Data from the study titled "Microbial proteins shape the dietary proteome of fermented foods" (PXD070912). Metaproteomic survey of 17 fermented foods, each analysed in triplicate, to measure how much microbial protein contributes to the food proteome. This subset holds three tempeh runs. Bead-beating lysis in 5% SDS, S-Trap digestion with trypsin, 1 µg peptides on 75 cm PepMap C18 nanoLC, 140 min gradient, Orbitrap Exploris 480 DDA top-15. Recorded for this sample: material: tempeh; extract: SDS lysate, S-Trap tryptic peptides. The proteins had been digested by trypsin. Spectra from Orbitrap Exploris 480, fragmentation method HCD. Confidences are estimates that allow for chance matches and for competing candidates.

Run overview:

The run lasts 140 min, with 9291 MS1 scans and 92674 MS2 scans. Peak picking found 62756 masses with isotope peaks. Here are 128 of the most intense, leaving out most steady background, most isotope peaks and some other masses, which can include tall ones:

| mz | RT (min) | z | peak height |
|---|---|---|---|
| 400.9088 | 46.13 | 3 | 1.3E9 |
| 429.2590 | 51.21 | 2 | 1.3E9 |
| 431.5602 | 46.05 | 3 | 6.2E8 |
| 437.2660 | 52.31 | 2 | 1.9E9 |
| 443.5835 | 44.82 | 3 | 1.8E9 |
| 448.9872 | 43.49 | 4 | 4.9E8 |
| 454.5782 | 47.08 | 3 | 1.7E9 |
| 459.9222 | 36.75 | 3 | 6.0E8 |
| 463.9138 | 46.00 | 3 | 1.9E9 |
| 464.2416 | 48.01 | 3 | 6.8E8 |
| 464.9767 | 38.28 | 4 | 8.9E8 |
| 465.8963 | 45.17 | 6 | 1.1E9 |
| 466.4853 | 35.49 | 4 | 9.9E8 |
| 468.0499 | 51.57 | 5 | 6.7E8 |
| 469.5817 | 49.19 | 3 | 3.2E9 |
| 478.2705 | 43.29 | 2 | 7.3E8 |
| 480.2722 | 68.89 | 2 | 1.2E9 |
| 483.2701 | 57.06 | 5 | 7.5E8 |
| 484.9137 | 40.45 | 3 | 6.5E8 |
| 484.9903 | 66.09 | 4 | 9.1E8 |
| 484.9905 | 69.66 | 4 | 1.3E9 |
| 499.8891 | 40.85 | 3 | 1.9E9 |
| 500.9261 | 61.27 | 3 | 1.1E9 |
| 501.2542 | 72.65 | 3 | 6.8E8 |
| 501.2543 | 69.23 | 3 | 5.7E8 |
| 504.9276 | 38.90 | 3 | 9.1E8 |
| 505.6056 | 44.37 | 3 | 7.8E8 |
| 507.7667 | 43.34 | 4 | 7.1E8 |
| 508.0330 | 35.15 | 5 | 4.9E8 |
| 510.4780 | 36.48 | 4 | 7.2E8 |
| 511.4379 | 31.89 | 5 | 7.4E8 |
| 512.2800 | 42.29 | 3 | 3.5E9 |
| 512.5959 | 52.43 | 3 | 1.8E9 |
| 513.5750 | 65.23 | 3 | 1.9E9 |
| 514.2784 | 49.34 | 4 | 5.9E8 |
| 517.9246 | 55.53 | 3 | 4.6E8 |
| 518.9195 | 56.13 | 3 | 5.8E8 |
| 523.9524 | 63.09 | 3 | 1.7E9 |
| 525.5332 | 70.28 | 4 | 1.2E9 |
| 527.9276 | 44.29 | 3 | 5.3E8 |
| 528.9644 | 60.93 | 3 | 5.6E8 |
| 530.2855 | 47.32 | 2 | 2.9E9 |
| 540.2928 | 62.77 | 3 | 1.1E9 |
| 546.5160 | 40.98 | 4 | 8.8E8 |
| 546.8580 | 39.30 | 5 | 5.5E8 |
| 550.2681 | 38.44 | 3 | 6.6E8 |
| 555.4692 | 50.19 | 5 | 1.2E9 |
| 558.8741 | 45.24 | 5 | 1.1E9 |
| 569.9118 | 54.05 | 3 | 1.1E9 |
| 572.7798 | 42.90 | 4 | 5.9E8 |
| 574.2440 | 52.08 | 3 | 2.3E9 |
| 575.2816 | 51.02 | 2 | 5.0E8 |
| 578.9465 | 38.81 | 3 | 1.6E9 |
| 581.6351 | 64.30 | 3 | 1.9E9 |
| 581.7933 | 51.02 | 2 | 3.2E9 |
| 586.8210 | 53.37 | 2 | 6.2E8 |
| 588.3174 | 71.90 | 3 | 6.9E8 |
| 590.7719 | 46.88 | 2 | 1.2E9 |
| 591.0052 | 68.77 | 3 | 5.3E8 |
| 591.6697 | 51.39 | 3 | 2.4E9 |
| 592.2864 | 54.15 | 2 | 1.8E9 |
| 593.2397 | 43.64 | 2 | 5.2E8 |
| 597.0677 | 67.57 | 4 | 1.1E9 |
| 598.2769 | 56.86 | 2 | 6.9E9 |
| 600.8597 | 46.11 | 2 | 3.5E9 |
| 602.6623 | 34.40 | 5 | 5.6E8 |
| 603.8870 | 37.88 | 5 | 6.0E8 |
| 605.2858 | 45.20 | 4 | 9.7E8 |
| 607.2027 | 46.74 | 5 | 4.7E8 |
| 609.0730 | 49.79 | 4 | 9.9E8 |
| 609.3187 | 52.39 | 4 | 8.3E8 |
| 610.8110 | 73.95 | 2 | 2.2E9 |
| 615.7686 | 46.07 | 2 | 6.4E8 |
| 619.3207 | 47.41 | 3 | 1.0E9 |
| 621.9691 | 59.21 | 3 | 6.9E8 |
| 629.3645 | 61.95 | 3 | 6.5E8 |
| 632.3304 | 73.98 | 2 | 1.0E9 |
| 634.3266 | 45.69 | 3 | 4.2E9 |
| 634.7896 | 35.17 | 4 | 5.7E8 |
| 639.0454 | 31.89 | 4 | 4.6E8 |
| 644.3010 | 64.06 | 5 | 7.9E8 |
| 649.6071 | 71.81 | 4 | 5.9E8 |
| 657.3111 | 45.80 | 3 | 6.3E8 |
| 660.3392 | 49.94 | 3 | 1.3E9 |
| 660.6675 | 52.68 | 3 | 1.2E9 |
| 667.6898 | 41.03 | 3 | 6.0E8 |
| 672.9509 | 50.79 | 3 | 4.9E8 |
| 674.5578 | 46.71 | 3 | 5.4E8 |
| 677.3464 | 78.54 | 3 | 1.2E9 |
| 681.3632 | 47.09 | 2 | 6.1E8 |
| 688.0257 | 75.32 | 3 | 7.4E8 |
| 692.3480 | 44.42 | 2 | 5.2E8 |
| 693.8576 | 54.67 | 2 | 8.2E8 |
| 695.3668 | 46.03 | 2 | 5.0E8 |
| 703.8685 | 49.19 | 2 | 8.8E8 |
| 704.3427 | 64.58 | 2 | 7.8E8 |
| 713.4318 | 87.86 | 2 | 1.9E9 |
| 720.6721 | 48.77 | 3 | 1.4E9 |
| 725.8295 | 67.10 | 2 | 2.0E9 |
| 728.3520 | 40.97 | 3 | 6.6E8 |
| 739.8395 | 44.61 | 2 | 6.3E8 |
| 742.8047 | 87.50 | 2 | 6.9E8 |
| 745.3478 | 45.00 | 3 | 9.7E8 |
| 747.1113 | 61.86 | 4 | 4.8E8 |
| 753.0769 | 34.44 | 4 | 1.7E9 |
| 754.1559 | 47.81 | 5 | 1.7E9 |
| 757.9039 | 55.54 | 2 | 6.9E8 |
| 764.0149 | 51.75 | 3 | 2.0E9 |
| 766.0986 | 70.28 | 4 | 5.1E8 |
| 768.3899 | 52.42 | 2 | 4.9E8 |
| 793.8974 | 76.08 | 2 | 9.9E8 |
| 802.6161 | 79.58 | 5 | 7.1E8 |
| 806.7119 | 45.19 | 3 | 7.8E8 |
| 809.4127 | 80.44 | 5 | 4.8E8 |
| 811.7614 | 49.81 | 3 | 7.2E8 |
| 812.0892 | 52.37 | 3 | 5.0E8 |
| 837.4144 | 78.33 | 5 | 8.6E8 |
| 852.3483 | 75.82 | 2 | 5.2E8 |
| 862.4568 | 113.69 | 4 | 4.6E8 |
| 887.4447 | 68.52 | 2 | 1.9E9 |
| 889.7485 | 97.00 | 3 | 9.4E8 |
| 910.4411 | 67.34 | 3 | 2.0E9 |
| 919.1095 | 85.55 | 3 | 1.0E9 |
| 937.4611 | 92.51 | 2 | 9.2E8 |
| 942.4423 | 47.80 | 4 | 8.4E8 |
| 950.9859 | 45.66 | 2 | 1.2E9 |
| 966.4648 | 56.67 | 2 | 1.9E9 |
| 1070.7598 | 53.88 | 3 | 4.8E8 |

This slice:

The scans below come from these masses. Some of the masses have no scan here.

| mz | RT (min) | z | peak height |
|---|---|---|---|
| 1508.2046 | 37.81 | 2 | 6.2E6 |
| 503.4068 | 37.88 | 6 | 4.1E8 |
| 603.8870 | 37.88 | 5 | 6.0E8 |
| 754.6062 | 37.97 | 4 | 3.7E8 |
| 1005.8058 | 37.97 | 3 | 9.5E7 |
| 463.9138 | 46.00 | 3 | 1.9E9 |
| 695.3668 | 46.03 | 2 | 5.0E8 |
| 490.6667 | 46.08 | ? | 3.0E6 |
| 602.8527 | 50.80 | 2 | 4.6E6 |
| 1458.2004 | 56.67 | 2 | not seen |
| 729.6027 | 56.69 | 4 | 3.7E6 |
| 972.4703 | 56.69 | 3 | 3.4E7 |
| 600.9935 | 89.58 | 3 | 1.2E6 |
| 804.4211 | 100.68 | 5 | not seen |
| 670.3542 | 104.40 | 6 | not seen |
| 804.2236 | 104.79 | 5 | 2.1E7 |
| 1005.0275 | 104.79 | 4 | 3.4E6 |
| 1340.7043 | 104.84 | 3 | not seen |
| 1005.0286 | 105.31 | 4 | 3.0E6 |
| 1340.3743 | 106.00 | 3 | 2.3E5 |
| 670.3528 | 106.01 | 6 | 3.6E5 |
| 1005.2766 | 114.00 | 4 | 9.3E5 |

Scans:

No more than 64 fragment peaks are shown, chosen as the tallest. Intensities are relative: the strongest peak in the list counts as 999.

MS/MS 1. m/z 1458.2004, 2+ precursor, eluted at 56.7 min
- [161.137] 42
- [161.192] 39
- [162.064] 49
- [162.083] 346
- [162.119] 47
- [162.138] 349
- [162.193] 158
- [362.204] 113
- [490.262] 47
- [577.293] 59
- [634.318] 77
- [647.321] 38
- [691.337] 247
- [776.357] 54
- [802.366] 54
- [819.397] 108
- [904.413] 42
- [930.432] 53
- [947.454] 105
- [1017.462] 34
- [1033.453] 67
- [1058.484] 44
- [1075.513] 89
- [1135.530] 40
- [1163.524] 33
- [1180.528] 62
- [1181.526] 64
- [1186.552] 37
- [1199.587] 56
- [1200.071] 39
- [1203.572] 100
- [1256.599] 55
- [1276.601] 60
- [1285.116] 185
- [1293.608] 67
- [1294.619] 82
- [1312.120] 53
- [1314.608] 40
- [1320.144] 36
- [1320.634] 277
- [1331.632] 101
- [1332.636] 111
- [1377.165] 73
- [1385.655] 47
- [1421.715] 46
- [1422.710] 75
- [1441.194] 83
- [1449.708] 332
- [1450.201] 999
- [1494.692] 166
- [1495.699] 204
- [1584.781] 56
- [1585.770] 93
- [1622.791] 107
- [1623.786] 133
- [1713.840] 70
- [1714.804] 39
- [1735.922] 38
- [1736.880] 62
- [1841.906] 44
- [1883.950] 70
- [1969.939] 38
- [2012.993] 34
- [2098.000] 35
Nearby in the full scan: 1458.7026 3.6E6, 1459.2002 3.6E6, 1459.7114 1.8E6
Ranking: {"YLAGNQEQEFLKYQQQQQGGSQSQK": "99%"}
Fragment assignments: 362.204 -> y3; 490.262 -> y4; 577.293 -> y5; 634.318 -> y6; 647.321 -> b6; 691.337 -> y7; 776.357 -> b7; 802.366 -> y8-17; 819.397 -> y8; 904.413 -> b8; 930.432 -> y9-17; 947.454 -> y9; 1033.453 -> b9; 1058.484 -> y10-17; 1075.513 -> y10; 1180.528 -> b10; 1181.526 -> b10+i; 1186.552 -> y11-17; 1203.572 -> y11; 1293.608 -> b11; 1294.619 -> b11+i; 1312.120 -> b23-18^2; 1314.608 -> y12-17; 1331.632 -> y12; 1332.636 -> y12+i; 1421.715 -> b12; 1422.710 -> b12+i; 1494.692 -> y13; 1495.699 -> y13+i; 1584.781 -> b13; 1622.791 -> y14; 1623.786 -> y14+i

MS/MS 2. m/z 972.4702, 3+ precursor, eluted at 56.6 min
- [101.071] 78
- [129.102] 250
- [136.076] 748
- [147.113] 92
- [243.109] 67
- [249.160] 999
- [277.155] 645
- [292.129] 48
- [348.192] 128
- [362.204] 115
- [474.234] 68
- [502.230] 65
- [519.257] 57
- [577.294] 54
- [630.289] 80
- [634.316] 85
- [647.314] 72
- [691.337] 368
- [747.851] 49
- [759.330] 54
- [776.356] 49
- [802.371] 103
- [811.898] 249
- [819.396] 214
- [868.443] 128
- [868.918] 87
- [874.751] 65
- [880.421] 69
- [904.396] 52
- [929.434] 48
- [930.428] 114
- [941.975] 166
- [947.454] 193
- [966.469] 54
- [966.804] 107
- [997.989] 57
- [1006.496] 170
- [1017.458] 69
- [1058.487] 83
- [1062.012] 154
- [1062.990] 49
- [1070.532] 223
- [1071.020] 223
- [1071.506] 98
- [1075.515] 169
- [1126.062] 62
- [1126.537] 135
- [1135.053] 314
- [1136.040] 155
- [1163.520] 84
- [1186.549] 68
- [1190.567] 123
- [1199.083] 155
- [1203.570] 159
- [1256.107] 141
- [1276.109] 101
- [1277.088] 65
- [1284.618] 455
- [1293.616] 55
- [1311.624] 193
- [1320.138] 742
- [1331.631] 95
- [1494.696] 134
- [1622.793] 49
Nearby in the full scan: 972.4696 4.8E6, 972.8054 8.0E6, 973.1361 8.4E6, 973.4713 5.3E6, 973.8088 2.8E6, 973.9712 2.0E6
Same neutral mass as scan 1, in a different charge state and at about the same time. Recurring here: that scan's y7, y8, y9, y10, y11, y12, y13 and y14.
Ranking: {"YLAGNQEQEFLKYQQQQQGGSQSQK": "99%"}
Fragment assignments: 101.071 -> immonium Q; 129.102 -> y1-18; 136.076 -> immonium Y; 147.113 -> y1; 243.109 -> int NQ; 249.160 -> a2; 277.155 -> b2; 292.129 -> int YQ; 348.192 -> b3; 362.204 -> y3; 474.234 -> y9^2; 502.230 -> b5-17; 519.257 -> b5; 577.294 -> y5; 630.289 -> b6-17; 634.316 -> y6; 647.314 -> b6; 691.337 -> y7; 747.851 -> y13^2; 759.330 -> b7-17; 776.356 -> b7; 802.371 -> y8-17; 811.898 -> y14^2; 819.396 -> y8; 868.443 -> y15^2; 880.421 -> y23^3; 930.428 -> y9-17; 941.975 -> y16^2; 947.454 -> y9; 966.469 -> precursor-18^3; 966.804 -> precursor-17^3; 997.989 -> y17-17^2; 1006.496 -> y17^2; 1058.487 -> y10-17; 1062.012 -> y18-17^2; 1070.532 -> y18^2; 1075.515 -> y10; 1126.537 -> y19-17^2; 1135.053 -> y19^2; 1186.549 -> y11-17; 1190.567 -> y20-17^2; 1199.083 -> y20^2; 1203.570 -> y11; 1256.107 -> y21^2; 1284.618 -> y22^2; 1293.616 -> b11; 1311.624 -> y23-17^2; 1320.138 -> y23^2; 1331.631 -> y12; 1494.696 -> y13; 1622.793 -> y14

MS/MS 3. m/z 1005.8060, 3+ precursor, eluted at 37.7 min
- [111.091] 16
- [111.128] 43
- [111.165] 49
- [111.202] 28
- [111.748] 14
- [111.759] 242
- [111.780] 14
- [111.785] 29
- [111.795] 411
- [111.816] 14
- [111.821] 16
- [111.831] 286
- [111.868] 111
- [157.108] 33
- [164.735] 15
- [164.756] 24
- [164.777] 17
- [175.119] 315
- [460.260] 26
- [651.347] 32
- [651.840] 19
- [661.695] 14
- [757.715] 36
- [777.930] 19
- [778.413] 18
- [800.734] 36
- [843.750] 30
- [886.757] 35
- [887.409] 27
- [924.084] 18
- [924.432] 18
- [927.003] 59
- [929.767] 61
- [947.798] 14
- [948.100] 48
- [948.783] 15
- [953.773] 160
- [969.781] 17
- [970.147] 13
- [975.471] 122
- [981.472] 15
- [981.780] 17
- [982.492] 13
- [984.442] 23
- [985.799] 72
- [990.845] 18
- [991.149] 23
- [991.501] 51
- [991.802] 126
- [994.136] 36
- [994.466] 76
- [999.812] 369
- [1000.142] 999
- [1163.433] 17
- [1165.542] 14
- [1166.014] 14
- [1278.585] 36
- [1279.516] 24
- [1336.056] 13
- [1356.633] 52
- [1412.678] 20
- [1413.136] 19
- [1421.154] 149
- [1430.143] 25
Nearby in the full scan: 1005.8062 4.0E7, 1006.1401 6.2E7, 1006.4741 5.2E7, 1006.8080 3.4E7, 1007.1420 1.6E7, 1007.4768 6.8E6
Ranking: {"VEEEEEC(cam)EEGQIPRPRPQHPERER": "90%"}
Fragment assignments: 157.108 -> y1-18; 175.119 -> y1; 460.260 -> y3; 651.347 -> y10^2; 777.930 -> y12^2; 886.757 -> y21^3; 927.003 -> y15^2; 929.767 -> y22^3; 984.442 -> b16^2; 999.812 -> precursor-18^3; 1000.142 -> precursor-17^3; 1165.542 -> b19^2; 1278.585 -> b21^2; 1356.633 -> b22^2; 1421.154 -> b23^2

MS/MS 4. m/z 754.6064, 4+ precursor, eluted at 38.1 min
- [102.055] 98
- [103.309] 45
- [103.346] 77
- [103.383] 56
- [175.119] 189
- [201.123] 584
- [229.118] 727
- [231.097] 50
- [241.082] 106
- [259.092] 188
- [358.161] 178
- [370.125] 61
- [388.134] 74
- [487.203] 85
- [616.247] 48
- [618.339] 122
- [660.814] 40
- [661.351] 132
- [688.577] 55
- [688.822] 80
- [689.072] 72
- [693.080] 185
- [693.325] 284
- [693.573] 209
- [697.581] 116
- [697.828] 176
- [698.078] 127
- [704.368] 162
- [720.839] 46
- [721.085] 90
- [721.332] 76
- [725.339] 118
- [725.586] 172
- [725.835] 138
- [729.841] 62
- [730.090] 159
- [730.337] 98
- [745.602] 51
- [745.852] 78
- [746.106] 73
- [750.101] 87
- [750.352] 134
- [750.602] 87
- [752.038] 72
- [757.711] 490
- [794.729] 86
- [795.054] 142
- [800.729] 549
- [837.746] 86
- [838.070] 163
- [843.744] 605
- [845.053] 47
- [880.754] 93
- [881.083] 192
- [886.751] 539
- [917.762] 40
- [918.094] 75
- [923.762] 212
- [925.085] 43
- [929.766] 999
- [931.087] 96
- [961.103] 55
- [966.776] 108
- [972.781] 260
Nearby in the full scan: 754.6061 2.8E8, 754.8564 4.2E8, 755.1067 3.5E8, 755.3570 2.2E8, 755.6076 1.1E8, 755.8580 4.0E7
Same neutral mass as scan 3, at another charge and at about the same time. Recurring here: scan 3's y1, y21^3 and y22^3.
Ranking: {"VEEEEEC(cam)EEGQIPRPRPQHPERER": "90%"}
Fragment assignments: 102.055 -> immonium E; 175.119 -> y1; 201.123 -> a2; 229.118 -> b2; 231.097 -> int EE-28; 241.082 -> int EE-18; 259.092 -> int EE; 358.161 -> b3; 370.125 -> int EEE-18; 388.134 -> int EEE; 487.203 -> b4; 616.247 -> b5; 618.339 -> y15^3; 661.351 -> y16^3; 697.581 -> y22^4; 697.828 -> y22^4+i; 698.078 -> y22^4+2i; 704.368 -> y17^3; 729.841 -> y23^4; 730.090 -> y23^4+i; 730.337 -> y23^4+2i; 750.101 -> precursor-18^4; 750.352 -> precursor-17^4; 750.602 -> precursor-17^4+i; 757.711 -> y18^3; 800.729 -> y19^3; 843.744 -> y20^3; 886.751 -> y21^3; 929.766 -> y22^3; 972.781 -> y23^3

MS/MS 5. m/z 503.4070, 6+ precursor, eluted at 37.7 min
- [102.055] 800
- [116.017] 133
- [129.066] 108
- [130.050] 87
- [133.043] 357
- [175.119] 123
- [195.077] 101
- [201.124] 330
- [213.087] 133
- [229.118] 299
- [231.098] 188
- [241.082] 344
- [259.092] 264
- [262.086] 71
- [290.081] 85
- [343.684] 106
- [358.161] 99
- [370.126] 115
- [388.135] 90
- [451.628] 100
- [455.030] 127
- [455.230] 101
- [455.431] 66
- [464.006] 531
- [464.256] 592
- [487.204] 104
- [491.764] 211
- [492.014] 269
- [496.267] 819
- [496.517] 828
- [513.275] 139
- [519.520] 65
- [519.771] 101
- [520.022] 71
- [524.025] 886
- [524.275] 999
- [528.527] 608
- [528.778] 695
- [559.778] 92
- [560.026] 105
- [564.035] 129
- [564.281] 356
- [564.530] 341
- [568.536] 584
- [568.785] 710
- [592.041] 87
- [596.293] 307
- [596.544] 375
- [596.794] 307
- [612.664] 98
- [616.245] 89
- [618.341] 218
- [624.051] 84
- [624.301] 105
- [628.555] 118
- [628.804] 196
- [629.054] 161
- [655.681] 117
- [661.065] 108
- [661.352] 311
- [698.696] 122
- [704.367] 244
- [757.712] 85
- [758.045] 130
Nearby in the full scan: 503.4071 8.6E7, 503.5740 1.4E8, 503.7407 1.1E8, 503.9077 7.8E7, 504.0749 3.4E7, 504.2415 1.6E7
The same neutral mass as scan 4, at another charge and at about the same time. The peaks in common include that scan's b3, b4, b5, y1, y15^3, y16^3, y17^3 and y18^3.
Ranking: {"VEEEEEC(cam)EEGQIPRPRPQHPERER": "90%"}
Fragment assignments: 102.055 -> immonium E; 133.043 -> immonium C(cam); 175.119 -> y1; 201.124 -> a2; 229.118 -> b2; 343.684 -> y5^2; 358.161 -> b3; 487.204 -> b4; 616.245 -> b5; 618.341 -> y15^3; 661.352 -> y16^3; 704.367 -> y17^3; 757.712 -> y18^3; 758.045 -> y18^3+i

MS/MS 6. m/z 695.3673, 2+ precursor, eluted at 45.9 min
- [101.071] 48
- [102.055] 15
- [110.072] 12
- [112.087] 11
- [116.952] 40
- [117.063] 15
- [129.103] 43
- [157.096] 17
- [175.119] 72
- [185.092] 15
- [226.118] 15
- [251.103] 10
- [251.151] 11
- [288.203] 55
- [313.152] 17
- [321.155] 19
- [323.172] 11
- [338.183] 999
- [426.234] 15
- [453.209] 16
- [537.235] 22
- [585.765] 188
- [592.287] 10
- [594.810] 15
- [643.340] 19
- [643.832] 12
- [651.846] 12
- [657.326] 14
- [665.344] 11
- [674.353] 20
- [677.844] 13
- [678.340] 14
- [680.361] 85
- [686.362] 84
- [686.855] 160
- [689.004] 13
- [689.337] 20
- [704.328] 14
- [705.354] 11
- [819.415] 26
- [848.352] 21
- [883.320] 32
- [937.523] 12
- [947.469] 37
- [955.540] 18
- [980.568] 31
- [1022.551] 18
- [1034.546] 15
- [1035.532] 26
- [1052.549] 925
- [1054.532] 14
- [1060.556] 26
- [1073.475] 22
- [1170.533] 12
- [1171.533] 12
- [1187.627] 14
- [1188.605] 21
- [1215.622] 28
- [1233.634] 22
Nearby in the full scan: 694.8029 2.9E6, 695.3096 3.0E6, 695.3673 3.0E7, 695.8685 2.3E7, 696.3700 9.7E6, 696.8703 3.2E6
Ranking: {"SPQLQNLRDYR": "99%"}
Fragment assignments: 101.071 -> immonium Q; 112.087 -> immonium R-17; 157.096 -> a2; 175.119 -> y1; 185.092 -> b2; 226.118 -> int PQ; 313.152 -> b3; 321.155 -> y2-17; 338.183 -> y2; 426.234 -> b4; 453.209 -> y3; 592.287 -> y4-17; 594.810 -> y9-17^2; 643.340 -> y10-17^2; 651.846 -> y10^2; 686.362 -> precursor-18^2; 686.855 -> precursor-17^2; 819.415 -> y6-17; 937.523 -> b8; 947.469 -> y7-17; 1034.546 -> b9-18; 1035.532 -> b9-17; 1052.549 -> b9; 1060.556 -> y8-17; 1187.627 -> y9-18; 1188.605 -> y9-17; 1215.622 -> b10

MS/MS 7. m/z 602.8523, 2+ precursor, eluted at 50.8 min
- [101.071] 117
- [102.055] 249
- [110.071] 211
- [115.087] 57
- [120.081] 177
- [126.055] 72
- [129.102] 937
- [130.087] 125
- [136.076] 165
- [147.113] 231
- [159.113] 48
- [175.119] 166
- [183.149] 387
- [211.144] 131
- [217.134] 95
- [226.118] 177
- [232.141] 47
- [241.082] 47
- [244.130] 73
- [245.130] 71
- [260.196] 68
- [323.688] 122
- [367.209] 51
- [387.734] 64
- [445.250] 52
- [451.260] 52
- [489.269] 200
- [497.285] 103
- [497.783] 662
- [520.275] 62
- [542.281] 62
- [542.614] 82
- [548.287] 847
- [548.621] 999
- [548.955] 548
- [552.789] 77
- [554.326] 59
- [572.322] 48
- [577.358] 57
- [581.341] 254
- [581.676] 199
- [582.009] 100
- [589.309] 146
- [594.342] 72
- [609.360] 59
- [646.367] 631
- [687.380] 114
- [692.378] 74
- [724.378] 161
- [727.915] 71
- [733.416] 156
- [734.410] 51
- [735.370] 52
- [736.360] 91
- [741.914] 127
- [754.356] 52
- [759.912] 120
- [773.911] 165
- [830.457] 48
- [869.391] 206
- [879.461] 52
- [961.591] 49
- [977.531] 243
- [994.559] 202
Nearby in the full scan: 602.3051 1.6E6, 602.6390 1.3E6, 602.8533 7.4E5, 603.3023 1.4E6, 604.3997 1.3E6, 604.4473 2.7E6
Ranking: {"PIPFPRPQPR": "65%"}
Fragment assignments: 101.071 -> immonium Q; 120.081 -> immonium F; 175.119 -> y1; 183.149 -> a2; 211.144 -> b2; 367.209 -> y6-17^2; 489.269 -> y8-17^2; 497.285 -> y4; 497.783 -> y8^2; 554.326 -> y9^2; 594.342 -> precursor-17^2; 733.416 -> y6-17; 977.531 -> y8-17; 994.559 -> y8

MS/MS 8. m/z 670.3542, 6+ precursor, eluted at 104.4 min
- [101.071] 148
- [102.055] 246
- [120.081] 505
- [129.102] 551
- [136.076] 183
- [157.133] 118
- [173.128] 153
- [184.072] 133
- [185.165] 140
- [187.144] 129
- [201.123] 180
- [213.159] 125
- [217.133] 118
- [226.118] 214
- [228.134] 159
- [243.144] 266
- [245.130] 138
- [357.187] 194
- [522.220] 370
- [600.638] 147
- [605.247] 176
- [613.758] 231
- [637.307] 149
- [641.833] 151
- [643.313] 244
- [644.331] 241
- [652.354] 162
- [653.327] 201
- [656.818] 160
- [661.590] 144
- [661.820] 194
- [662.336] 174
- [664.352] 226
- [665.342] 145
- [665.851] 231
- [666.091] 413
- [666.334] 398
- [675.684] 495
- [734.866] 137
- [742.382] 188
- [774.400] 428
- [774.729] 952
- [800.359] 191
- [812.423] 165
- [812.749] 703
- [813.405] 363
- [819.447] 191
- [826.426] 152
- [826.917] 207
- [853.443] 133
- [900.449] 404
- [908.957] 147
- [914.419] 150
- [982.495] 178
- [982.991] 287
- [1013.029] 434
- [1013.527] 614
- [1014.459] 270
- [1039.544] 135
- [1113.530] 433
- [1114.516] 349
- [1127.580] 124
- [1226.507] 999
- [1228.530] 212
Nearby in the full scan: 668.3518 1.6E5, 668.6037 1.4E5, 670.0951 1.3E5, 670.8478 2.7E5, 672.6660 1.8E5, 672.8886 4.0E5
Ranking: {"TNDRPSIGNLAGANSLLNALPEEVIQHTFNLKSQQAR": "60%"}
Fragment assignments: 101.071 -> immonium Q; 102.055 -> immonium E; 120.081 -> immonium F; 357.187 -> y3-17; 665.342 -> y11^2; 675.684 -> y17^3; 734.866 -> b15^2; 1013.029 -> y17^2; 1013.527 -> y17^2+i

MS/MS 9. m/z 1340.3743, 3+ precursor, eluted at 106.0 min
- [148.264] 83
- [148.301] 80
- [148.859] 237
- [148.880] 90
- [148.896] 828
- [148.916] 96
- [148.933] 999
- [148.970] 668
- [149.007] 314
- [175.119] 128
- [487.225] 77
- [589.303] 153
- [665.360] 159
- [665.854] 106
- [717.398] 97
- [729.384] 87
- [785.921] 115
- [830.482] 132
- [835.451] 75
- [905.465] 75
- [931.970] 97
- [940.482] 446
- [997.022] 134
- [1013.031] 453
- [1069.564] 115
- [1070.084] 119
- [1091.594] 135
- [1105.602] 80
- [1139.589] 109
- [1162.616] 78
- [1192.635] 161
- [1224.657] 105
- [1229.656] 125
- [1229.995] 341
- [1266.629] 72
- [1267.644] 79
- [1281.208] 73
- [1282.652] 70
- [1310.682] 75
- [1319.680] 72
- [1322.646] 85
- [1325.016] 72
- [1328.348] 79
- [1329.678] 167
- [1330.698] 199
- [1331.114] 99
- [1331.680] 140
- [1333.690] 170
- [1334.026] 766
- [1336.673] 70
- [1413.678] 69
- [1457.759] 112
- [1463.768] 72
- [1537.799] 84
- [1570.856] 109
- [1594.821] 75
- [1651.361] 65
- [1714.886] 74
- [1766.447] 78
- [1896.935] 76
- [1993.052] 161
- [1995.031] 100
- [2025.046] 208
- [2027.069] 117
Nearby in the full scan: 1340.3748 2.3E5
Ranking: {"TNDRPSIGNLAGANSLLNALPEEVIQHTFNLKSQQAR picked at isotope +2": "90%"}
Fragment assignments: 175.119 -> y1; 487.225 -> b4; 589.303 -> y5; 665.360 -> y11^2; 717.398 -> y6; 729.384 -> y12^2; 785.921 -> y13^2; 830.482 -> y7; 835.451 -> y14^2; 931.970 -> b19-17^2; 940.482 -> b19^2; 997.022 -> b20^2; 1013.031 -> y17^2; 1069.564 -> y18^2; 1091.594 -> y9; 1139.589 -> b11; 1192.635 -> y10; 1229.656 -> y34^3; 1229.995 -> y34^3+i; 1267.644 -> b13; 1329.678 -> y11; 1333.690 -> precursor-18^3; 1334.026 -> precursor-17^3; 1457.759 -> y12; 1463.768 -> b28^2; 1570.856 -> y13; 1714.886 -> b32^2; 1993.052 -> b20; 2025.046 -> y17

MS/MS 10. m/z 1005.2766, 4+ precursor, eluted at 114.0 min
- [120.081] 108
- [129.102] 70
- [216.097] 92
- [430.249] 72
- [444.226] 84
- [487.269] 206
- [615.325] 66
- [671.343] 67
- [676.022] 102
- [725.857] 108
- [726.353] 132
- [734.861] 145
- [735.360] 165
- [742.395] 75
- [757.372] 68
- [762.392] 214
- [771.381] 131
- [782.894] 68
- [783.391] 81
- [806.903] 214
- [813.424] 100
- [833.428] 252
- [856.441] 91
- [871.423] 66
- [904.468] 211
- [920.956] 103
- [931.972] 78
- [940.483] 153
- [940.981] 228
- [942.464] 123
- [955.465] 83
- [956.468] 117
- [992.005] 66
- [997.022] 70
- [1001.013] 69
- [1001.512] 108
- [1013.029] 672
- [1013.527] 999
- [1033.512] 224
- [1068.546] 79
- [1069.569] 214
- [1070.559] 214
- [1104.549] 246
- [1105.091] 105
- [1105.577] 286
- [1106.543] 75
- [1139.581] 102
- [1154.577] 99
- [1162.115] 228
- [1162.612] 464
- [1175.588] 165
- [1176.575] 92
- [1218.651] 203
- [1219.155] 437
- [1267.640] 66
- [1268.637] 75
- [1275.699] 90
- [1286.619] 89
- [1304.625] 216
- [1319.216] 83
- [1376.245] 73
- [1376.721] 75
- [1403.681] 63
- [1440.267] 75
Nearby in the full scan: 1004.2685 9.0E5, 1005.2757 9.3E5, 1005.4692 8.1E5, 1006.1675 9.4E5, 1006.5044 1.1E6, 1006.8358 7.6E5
Ranking: {"TNDRPSIGNLAGANSLLN(deam)ALPEEVIQHTFNLKSQQAR": "35%", "TNDRPSIGNLAGAN(deam)SLLNALPEEVIQHTFNLKSQQAR": "15%", "TNDRPSIGNLAGANSLLNALPEEVIQHTFNLKSQQAR picked at isotope +1": "10%", "TNDRPSIGNLAGANSLLNALPEEVIQHTFN(deam)LKSQQAR": "5%"}
Fragment assignments for the first candidate: 120.081 -> immonium F; 216.097 -> b2; 725.857 -> b15-18^2; 726.353 -> b15-17^2; 734.861 -> b15^2; 735.360 -> b15^2+i; 782.894 -> b16-17^2; 783.391 -> b16-17^2+i; 931.972 -> b19-18^2; 940.981 -> b19^2; 955.465 -> b9; 1001.013 -> precursor-17^4; 1013.029 -> y17^2; 1013.527 -> y17^2+i; 1068.546 -> b10; 1069.569 -> y18^2; 1105.091 -> y19^2; 1139.581 -> b11; 1162.612 -> y20^2; 1219.155 -> y21^2; 1267.640 -> b13; 1268.637 -> b13+i; 1275.699 -> y22^2; 1319.216 -> y23^2; 1376.245 -> y24^2; 1440.267 -> y26^2

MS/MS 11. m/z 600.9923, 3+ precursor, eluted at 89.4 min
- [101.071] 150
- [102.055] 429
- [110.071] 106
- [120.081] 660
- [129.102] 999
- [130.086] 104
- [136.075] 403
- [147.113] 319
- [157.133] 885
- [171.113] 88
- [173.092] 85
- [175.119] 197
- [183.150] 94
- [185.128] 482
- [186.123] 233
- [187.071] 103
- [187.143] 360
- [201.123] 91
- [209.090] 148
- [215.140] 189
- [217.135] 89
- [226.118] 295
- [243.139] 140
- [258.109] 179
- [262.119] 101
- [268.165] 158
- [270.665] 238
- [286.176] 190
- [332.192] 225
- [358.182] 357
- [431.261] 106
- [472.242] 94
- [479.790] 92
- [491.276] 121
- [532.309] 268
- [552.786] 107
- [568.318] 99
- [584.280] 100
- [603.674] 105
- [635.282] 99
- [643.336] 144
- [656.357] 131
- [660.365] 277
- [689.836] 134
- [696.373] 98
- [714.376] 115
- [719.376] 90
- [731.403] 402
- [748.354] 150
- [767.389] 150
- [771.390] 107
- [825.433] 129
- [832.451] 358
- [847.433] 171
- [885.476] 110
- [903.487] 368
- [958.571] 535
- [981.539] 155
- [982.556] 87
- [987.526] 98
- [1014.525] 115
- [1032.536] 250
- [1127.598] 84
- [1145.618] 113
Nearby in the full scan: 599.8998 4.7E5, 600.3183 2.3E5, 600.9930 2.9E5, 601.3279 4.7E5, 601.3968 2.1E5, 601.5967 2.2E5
Ranking: {"AITIGEALEATAQTVGQK": "99%"}
Fragment assignments: 101.071 -> immonium Q; 102.055 -> immonium E; 129.102 -> y1-18; 130.086 -> y1-17; 147.113 -> y1; 157.133 -> a2; 185.128 -> b2; 258.109 -> int GEA; 268.165 -> b3-18; 286.176 -> b3; 332.192 -> y3; 431.261 -> y4; 532.309 -> y5; 643.336 -> y6-17; 656.357 -> b7; 660.365 -> y6; 714.376 -> y7-17; 731.403 -> y7; 832.451 -> y8; 885.476 -> y9-18; 903.487 -> y9; 1014.525 -> y10-18; 1032.536 -> y10; 1127.598 -> y11-18; 1145.618 -> y11

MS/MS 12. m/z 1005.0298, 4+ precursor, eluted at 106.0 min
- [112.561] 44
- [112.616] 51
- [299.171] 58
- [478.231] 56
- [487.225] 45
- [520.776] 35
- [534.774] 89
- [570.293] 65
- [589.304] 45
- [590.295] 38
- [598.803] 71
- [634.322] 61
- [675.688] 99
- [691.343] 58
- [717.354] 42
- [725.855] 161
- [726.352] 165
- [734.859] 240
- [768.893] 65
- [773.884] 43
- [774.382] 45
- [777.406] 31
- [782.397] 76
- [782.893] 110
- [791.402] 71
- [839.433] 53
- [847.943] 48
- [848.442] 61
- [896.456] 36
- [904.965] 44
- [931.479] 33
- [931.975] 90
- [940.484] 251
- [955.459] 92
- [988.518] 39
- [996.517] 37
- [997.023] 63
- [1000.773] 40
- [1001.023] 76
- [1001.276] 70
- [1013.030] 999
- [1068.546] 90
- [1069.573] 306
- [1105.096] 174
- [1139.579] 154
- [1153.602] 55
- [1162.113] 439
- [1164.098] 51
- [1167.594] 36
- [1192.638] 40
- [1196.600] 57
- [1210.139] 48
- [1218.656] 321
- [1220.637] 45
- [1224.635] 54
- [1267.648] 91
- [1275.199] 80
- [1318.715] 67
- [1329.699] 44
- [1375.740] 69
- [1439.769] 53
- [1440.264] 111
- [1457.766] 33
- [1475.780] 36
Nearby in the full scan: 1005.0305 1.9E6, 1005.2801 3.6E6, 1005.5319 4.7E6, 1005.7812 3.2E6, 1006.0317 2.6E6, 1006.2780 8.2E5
Ranking: {"TNDRPSIGNLAGANSLLNALPEEVIQHTFNLKSQQAR": "90%"}
Fragment assignments: 299.171 -> int NLA; 478.231 -> b9^2; 487.225 -> b4; 534.774 -> b10^2; 570.293 -> b11^2; 589.304 -> y5; 590.295 -> b12-17^2; 598.803 -> b12^2; 634.322 -> b13^2; 675.688 -> y17^3; 691.343 -> b14^2; 725.855 -> b15-18^2; 726.352 -> b15-17^2; 734.859 -> b15^2; 777.406 -> y13-17^2; 782.397 -> b16-18^2; 782.893 -> b16-17^2; 791.402 -> b16^2; 839.433 -> b17-17^2; 847.943 -> b17^2; 848.442 -> b17^2+i; 896.456 -> b18-17^2; 904.965 -> b18^2; 931.479 -> b19-18^2; 931.975 -> b19-17^2; 940.484 -> b19^2; 955.459 -> b9; 988.518 -> b20-17^2; 997.023 -> b20^2; 1000.773 -> precursor-17^4; 1001.023 -> precursor-17^4+i; 1001.276 -> precursor-17^4+2i; 1013.030 -> y17^2; 1068.546 -> b10; 1069.573 -> y18^2; 1105.096 -> y19^2; 1139.579 -> b11; 1153.602 -> y20-17^2; 1162.113 -> y20^2; 1192.638 -> y10; 1196.600 -> b12; 1210.139 -> y21-17^2; 1218.656 -> y21^2; 1267.648 -> b13; 1275.199 -> y22^2; 1318.715 -> y23^2; 1329.699 -> y11; 1375.740 -> y24^2; 1439.769 -> y26^2; 1440.264 -> y26^2+i; 1457.766 -> y12

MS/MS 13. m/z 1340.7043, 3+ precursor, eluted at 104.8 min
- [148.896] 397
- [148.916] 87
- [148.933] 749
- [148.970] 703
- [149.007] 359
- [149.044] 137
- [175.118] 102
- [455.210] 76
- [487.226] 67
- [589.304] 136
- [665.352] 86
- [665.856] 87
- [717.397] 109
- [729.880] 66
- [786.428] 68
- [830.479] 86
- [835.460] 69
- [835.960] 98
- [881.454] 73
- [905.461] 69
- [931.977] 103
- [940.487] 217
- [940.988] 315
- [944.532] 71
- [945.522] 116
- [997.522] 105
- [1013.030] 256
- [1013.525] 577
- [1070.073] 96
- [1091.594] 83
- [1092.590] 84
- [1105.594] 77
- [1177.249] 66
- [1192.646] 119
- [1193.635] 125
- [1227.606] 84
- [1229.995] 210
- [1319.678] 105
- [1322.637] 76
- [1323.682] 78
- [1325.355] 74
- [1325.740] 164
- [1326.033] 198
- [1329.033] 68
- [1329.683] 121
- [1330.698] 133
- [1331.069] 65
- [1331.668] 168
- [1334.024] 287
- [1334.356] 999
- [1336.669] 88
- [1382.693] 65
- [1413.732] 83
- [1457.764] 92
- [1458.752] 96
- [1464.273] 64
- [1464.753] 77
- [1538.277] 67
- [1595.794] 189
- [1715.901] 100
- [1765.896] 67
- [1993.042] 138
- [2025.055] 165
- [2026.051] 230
Ranking: {"TNDRPSIGNLAGANSLLNALPEEVIQHTFNLKSQQAR picked at isotope +3": "40%", "TNDRPSIGNLAGANSLLNALPEEVIQ(deam)HTFNLKSQQAR picked at isotope +2": "20%", "TNDRPSIGNLAGANSLLN(deam)ALPEEVIQHTFNLKSQQAR picked at isotope +2": "10%", "TNDRPSIGN(deam)LAGANSLLNALPEEVIQHTFNLKSQQAR picked at isotope +2": "10%"}
Fragment assignments for the first candidate: 175.118 -> y1; 455.210 -> int PEEV; 487.226 -> b4; 589.304 -> y5; 665.352 -> y11^2; 665.856 -> y11^2+i; 717.397 -> y6; 830.479 -> y7; 835.460 -> y14^2; 835.960 -> y14^2+i; 931.977 -> b19-17^2; 940.487 -> b19^2; 940.988 -> b19^2+i; 944.532 -> y8; 1013.030 -> y17^2; 1013.525 -> y17^2+i; 1091.594 -> y9; 1092.590 -> y9+i; 1192.646 -> y10; 1329.683 -> y11; 1334.024 -> precursor-17^3; 1334.356 -> precursor-17^3+i; 1457.764 -> y12; 1993.042 -> b20; 2025.055 -> y17; 2026.051 -> y17+i

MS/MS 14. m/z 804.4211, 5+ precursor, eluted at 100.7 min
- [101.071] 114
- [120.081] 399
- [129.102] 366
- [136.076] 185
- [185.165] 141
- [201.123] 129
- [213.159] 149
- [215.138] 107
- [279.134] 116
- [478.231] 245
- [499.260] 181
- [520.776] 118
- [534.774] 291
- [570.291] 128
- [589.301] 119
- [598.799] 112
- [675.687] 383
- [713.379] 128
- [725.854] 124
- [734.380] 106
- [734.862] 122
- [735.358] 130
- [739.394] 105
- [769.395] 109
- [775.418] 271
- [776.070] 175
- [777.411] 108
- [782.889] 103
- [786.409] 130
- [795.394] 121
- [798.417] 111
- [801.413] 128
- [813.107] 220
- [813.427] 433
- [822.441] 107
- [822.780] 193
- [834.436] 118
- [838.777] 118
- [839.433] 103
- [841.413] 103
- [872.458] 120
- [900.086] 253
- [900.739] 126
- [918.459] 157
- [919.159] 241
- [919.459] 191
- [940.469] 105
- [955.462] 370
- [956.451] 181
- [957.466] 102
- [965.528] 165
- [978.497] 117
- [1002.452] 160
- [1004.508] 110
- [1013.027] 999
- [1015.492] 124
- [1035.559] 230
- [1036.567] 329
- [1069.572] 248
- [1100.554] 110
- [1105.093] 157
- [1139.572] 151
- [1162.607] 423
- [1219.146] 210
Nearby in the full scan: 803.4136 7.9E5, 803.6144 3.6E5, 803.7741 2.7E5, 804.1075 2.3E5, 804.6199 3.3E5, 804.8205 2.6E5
Against scan 12, the neutral mass is about 0.98 Da heavier. Recurring here: that scan's b11^2, b12^2, b15^2, y5, y17^2, y17^3, y18^2 and y19^2. Shifted by that mass, divided by the ion's charge: scan 12's y20^2 to 1162.607, y21^2 to 1219.146.
Ranking: {"TNDRPSIGNLAGANSLLN(deam)ALPEEVIQHTFNLKSQQAR": "80%"}
Fragment assignments: 101.071 -> immonium Q; 120.081 -> immonium F; 185.165 -> int VI-28; 201.123 -> int SI; 213.159 -> int VI; 478.231 -> b9^2; 534.774 -> b10^2; 570.291 -> b11^2; 589.301 -> y5; 598.799 -> b12^2; 675.687 -> y17^3; 713.379 -> y18^3; 725.854 -> b15-18^2; 734.862 -> b15^2; 735.358 -> b15^2+i; 775.418 -> y20^3; 777.411 -> y13-17^2; 782.889 -> b16-17^2; 813.107 -> y21^3; 839.433 -> b17-17^2; 841.413 -> b8; 955.462 -> b9; 1004.508 -> y17-17^2; 1013.027 -> y17^2; 1069.572 -> y18^2; 1105.093 -> y19^2; 1139.572 -> b11; 1162.607 -> y20^2; 1219.146 -> y21^2

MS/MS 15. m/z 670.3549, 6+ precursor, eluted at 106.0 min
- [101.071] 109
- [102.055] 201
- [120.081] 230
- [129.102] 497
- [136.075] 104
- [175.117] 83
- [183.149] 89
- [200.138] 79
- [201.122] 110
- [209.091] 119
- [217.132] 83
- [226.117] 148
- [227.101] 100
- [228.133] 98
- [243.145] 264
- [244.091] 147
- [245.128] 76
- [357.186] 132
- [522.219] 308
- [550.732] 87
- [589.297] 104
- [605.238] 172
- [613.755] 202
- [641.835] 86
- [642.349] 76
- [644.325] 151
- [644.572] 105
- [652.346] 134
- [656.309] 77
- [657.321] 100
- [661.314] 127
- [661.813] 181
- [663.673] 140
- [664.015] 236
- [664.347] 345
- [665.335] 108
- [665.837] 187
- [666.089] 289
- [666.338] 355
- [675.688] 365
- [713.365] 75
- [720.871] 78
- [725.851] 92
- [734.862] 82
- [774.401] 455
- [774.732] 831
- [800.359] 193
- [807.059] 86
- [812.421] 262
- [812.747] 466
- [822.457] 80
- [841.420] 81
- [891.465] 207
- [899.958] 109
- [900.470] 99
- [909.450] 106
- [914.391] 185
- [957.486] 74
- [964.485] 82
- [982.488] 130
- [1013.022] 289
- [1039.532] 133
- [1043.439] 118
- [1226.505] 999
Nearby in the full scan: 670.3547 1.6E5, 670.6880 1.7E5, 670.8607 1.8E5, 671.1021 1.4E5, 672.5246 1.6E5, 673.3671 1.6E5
Same neutral mass as scan 12, at another charge and at about the same time. The peaks in common include that scan's b15^2, y5, y17^2 and y17^3.
Ranking: {"TNDRPSIGNLAGANSLLNALPEEVIQHTFNLKSQQAR": "60%"}
Fragment assignments: 101.071 -> immonium Q; 102.055 -> immonium E; 120.081 -> immonium F; 175.117 -> y1; 357.186 -> y3-17; 589.297 -> y5; 675.688 -> y17^3; 713.365 -> y18^3; 720.871 -> y12-17^2; 725.851 -> b15-18^2; 734.862 -> b15^2; 841.420 -> b8; 891.465 -> y15-17^2; 899.958 -> y15^2; 964.485 -> y16^2; 1013.022 -> y17^2

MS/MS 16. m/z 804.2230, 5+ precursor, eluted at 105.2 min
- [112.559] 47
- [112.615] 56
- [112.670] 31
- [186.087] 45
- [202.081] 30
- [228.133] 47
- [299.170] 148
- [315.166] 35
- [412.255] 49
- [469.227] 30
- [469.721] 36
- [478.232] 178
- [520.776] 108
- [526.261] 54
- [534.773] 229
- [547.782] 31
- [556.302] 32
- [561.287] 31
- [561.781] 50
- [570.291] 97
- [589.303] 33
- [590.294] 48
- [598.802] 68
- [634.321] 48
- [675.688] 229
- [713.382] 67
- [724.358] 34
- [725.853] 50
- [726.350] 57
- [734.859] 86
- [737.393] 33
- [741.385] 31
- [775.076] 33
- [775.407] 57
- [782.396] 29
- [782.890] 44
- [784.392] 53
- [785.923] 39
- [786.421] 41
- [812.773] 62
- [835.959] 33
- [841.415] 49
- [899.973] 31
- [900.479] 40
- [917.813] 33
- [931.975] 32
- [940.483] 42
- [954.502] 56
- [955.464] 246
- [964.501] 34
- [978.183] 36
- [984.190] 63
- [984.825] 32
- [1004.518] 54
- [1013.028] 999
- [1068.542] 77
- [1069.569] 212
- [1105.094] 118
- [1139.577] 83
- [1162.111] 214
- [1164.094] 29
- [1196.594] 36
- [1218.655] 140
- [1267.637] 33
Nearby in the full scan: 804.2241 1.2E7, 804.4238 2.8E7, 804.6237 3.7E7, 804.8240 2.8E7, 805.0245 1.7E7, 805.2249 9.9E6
The same neutral mass as scan 12, at another charge. Shared peaks include scan 12's b19^2, y5, y17^2, y17^3, y18^2, y19^2, y20^2 and y21^2.
Ranking: {"TNDRPSIGNLAGANSLLNALPEEVIQHTFNLKSQQAR": "90%"}
Fragment assignments: 186.087 -> int AN; 202.081 -> int NS; 228.133 -> int NL; 299.170 -> int NLA; 315.166 -> int NSL; 412.255 -> int LLNA; 469.227 -> b9-18^2; 469.721 -> b9-17^2; 478.232 -> b9^2; 526.261 -> b10-17^2; 534.773 -> b10^2; 561.287 -> b11-18^2; 561.781 -> b11-17^2; 570.291 -> b11^2; 589.303 -> y5; 590.294 -> b12-17^2; 598.802 -> b12^2; 634.321 -> b13^2; 675.688 -> y17^3; 713.382 -> y18^3; 725.853 -> b15-18^2; 726.350 -> b15-17^2; 734.859 -> b15^2; 775.076 -> y20^3; 775.407 -> y20^3+i; 782.396 -> b16-18^2; 782.890 -> b16-17^2; 784.392 -> b7; 785.923 -> y13^2; 786.421 -> y13^2+i; 812.773 -> y21^3; 841.415 -> b8; 899.973 -> y15^2; 900.479 -> y15^2+i; 931.975 -> b19-17^2; 940.483 -> b19^2; 955.464 -> b9; 964.501 -> y16^2; 1004.518 -> y17-17^2; 1013.028 -> y17^2; 1068.542 -> b10; 1069.569 -> y18^2; 1105.094 -> y19^2; 1139.577 -> b11; 1162.111 -> y20^2; 1196.594 -> b12; 1218.655 -> y21^2; 1267.637 -> b13

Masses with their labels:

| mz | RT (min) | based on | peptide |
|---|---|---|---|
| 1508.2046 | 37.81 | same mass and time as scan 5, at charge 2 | VEEEEEC(cam)EEGQIPRPRPQHPERER |
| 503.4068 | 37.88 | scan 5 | VEEEEEC(cam)EEGQIPRPRPQHPERER |
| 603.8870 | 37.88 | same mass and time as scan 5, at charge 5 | VEEEEEC(cam)EEGQIPRPRPQHPERER |
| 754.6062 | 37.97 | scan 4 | VEEEEEC(cam)EEGQIPRPRPQHPERER |
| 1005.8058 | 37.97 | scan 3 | VEEEEEC(cam)EEGQIPRPRPQHPERER |
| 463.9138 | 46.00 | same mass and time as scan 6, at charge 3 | SPQLQNLRDYR |
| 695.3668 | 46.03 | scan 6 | SPQLQNLRDYR |
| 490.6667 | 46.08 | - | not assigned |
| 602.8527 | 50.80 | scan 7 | PIPFPRPQPR (uncertain) |
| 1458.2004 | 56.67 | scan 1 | YLAGNQEQEFLKYQQQQQGGSQSQK |
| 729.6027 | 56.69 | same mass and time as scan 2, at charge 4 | YLAGNQEQEFLKYQQQQQGGSQSQK |
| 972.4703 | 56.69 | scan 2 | YLAGNQEQEFLKYQQQQQGGSQSQK |
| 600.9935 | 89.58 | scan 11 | AITIGEALEATAQTVGQK |
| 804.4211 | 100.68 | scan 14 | TNDRPSIGNLAGANSLLN(deam)ALPEEVIQHTFNLKSQQAR (uncertain) |
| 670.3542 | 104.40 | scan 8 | TNDRPSIGNLAGANSLLNALPEEVIQHTFNLKSQQAR (uncertain) |
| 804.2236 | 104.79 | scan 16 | TNDRPSIGNLAGANSLLNALPEEVIQHTFNLKSQQAR |
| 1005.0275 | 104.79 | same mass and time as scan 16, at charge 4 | TNDRPSIGNLAGANSLLNALPEEVIQHTFNLKSQQAR |
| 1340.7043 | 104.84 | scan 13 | TNDRPSIGNLAGANSLLNALPEEVIQHTFNLKSQQAR picked at isotope +3 (only a guess) |
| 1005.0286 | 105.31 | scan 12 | TNDRPSIGNLAGANSLLNALPEEVIQHTFNLKSQQAR |
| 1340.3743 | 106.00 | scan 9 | TNDRPSIGNLAGANSLLNALPEEVIQHTFNLKSQQAR picked at isotope +2 |
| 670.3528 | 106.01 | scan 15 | TNDRPSIGNLAGANSLLNALPEEVIQHTFNLKSQQAR (uncertain) |
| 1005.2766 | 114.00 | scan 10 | TNDRPSIGNLAGANSLLN(deam)ALPEEVIQHTFNLKSQQAR (only a guess) |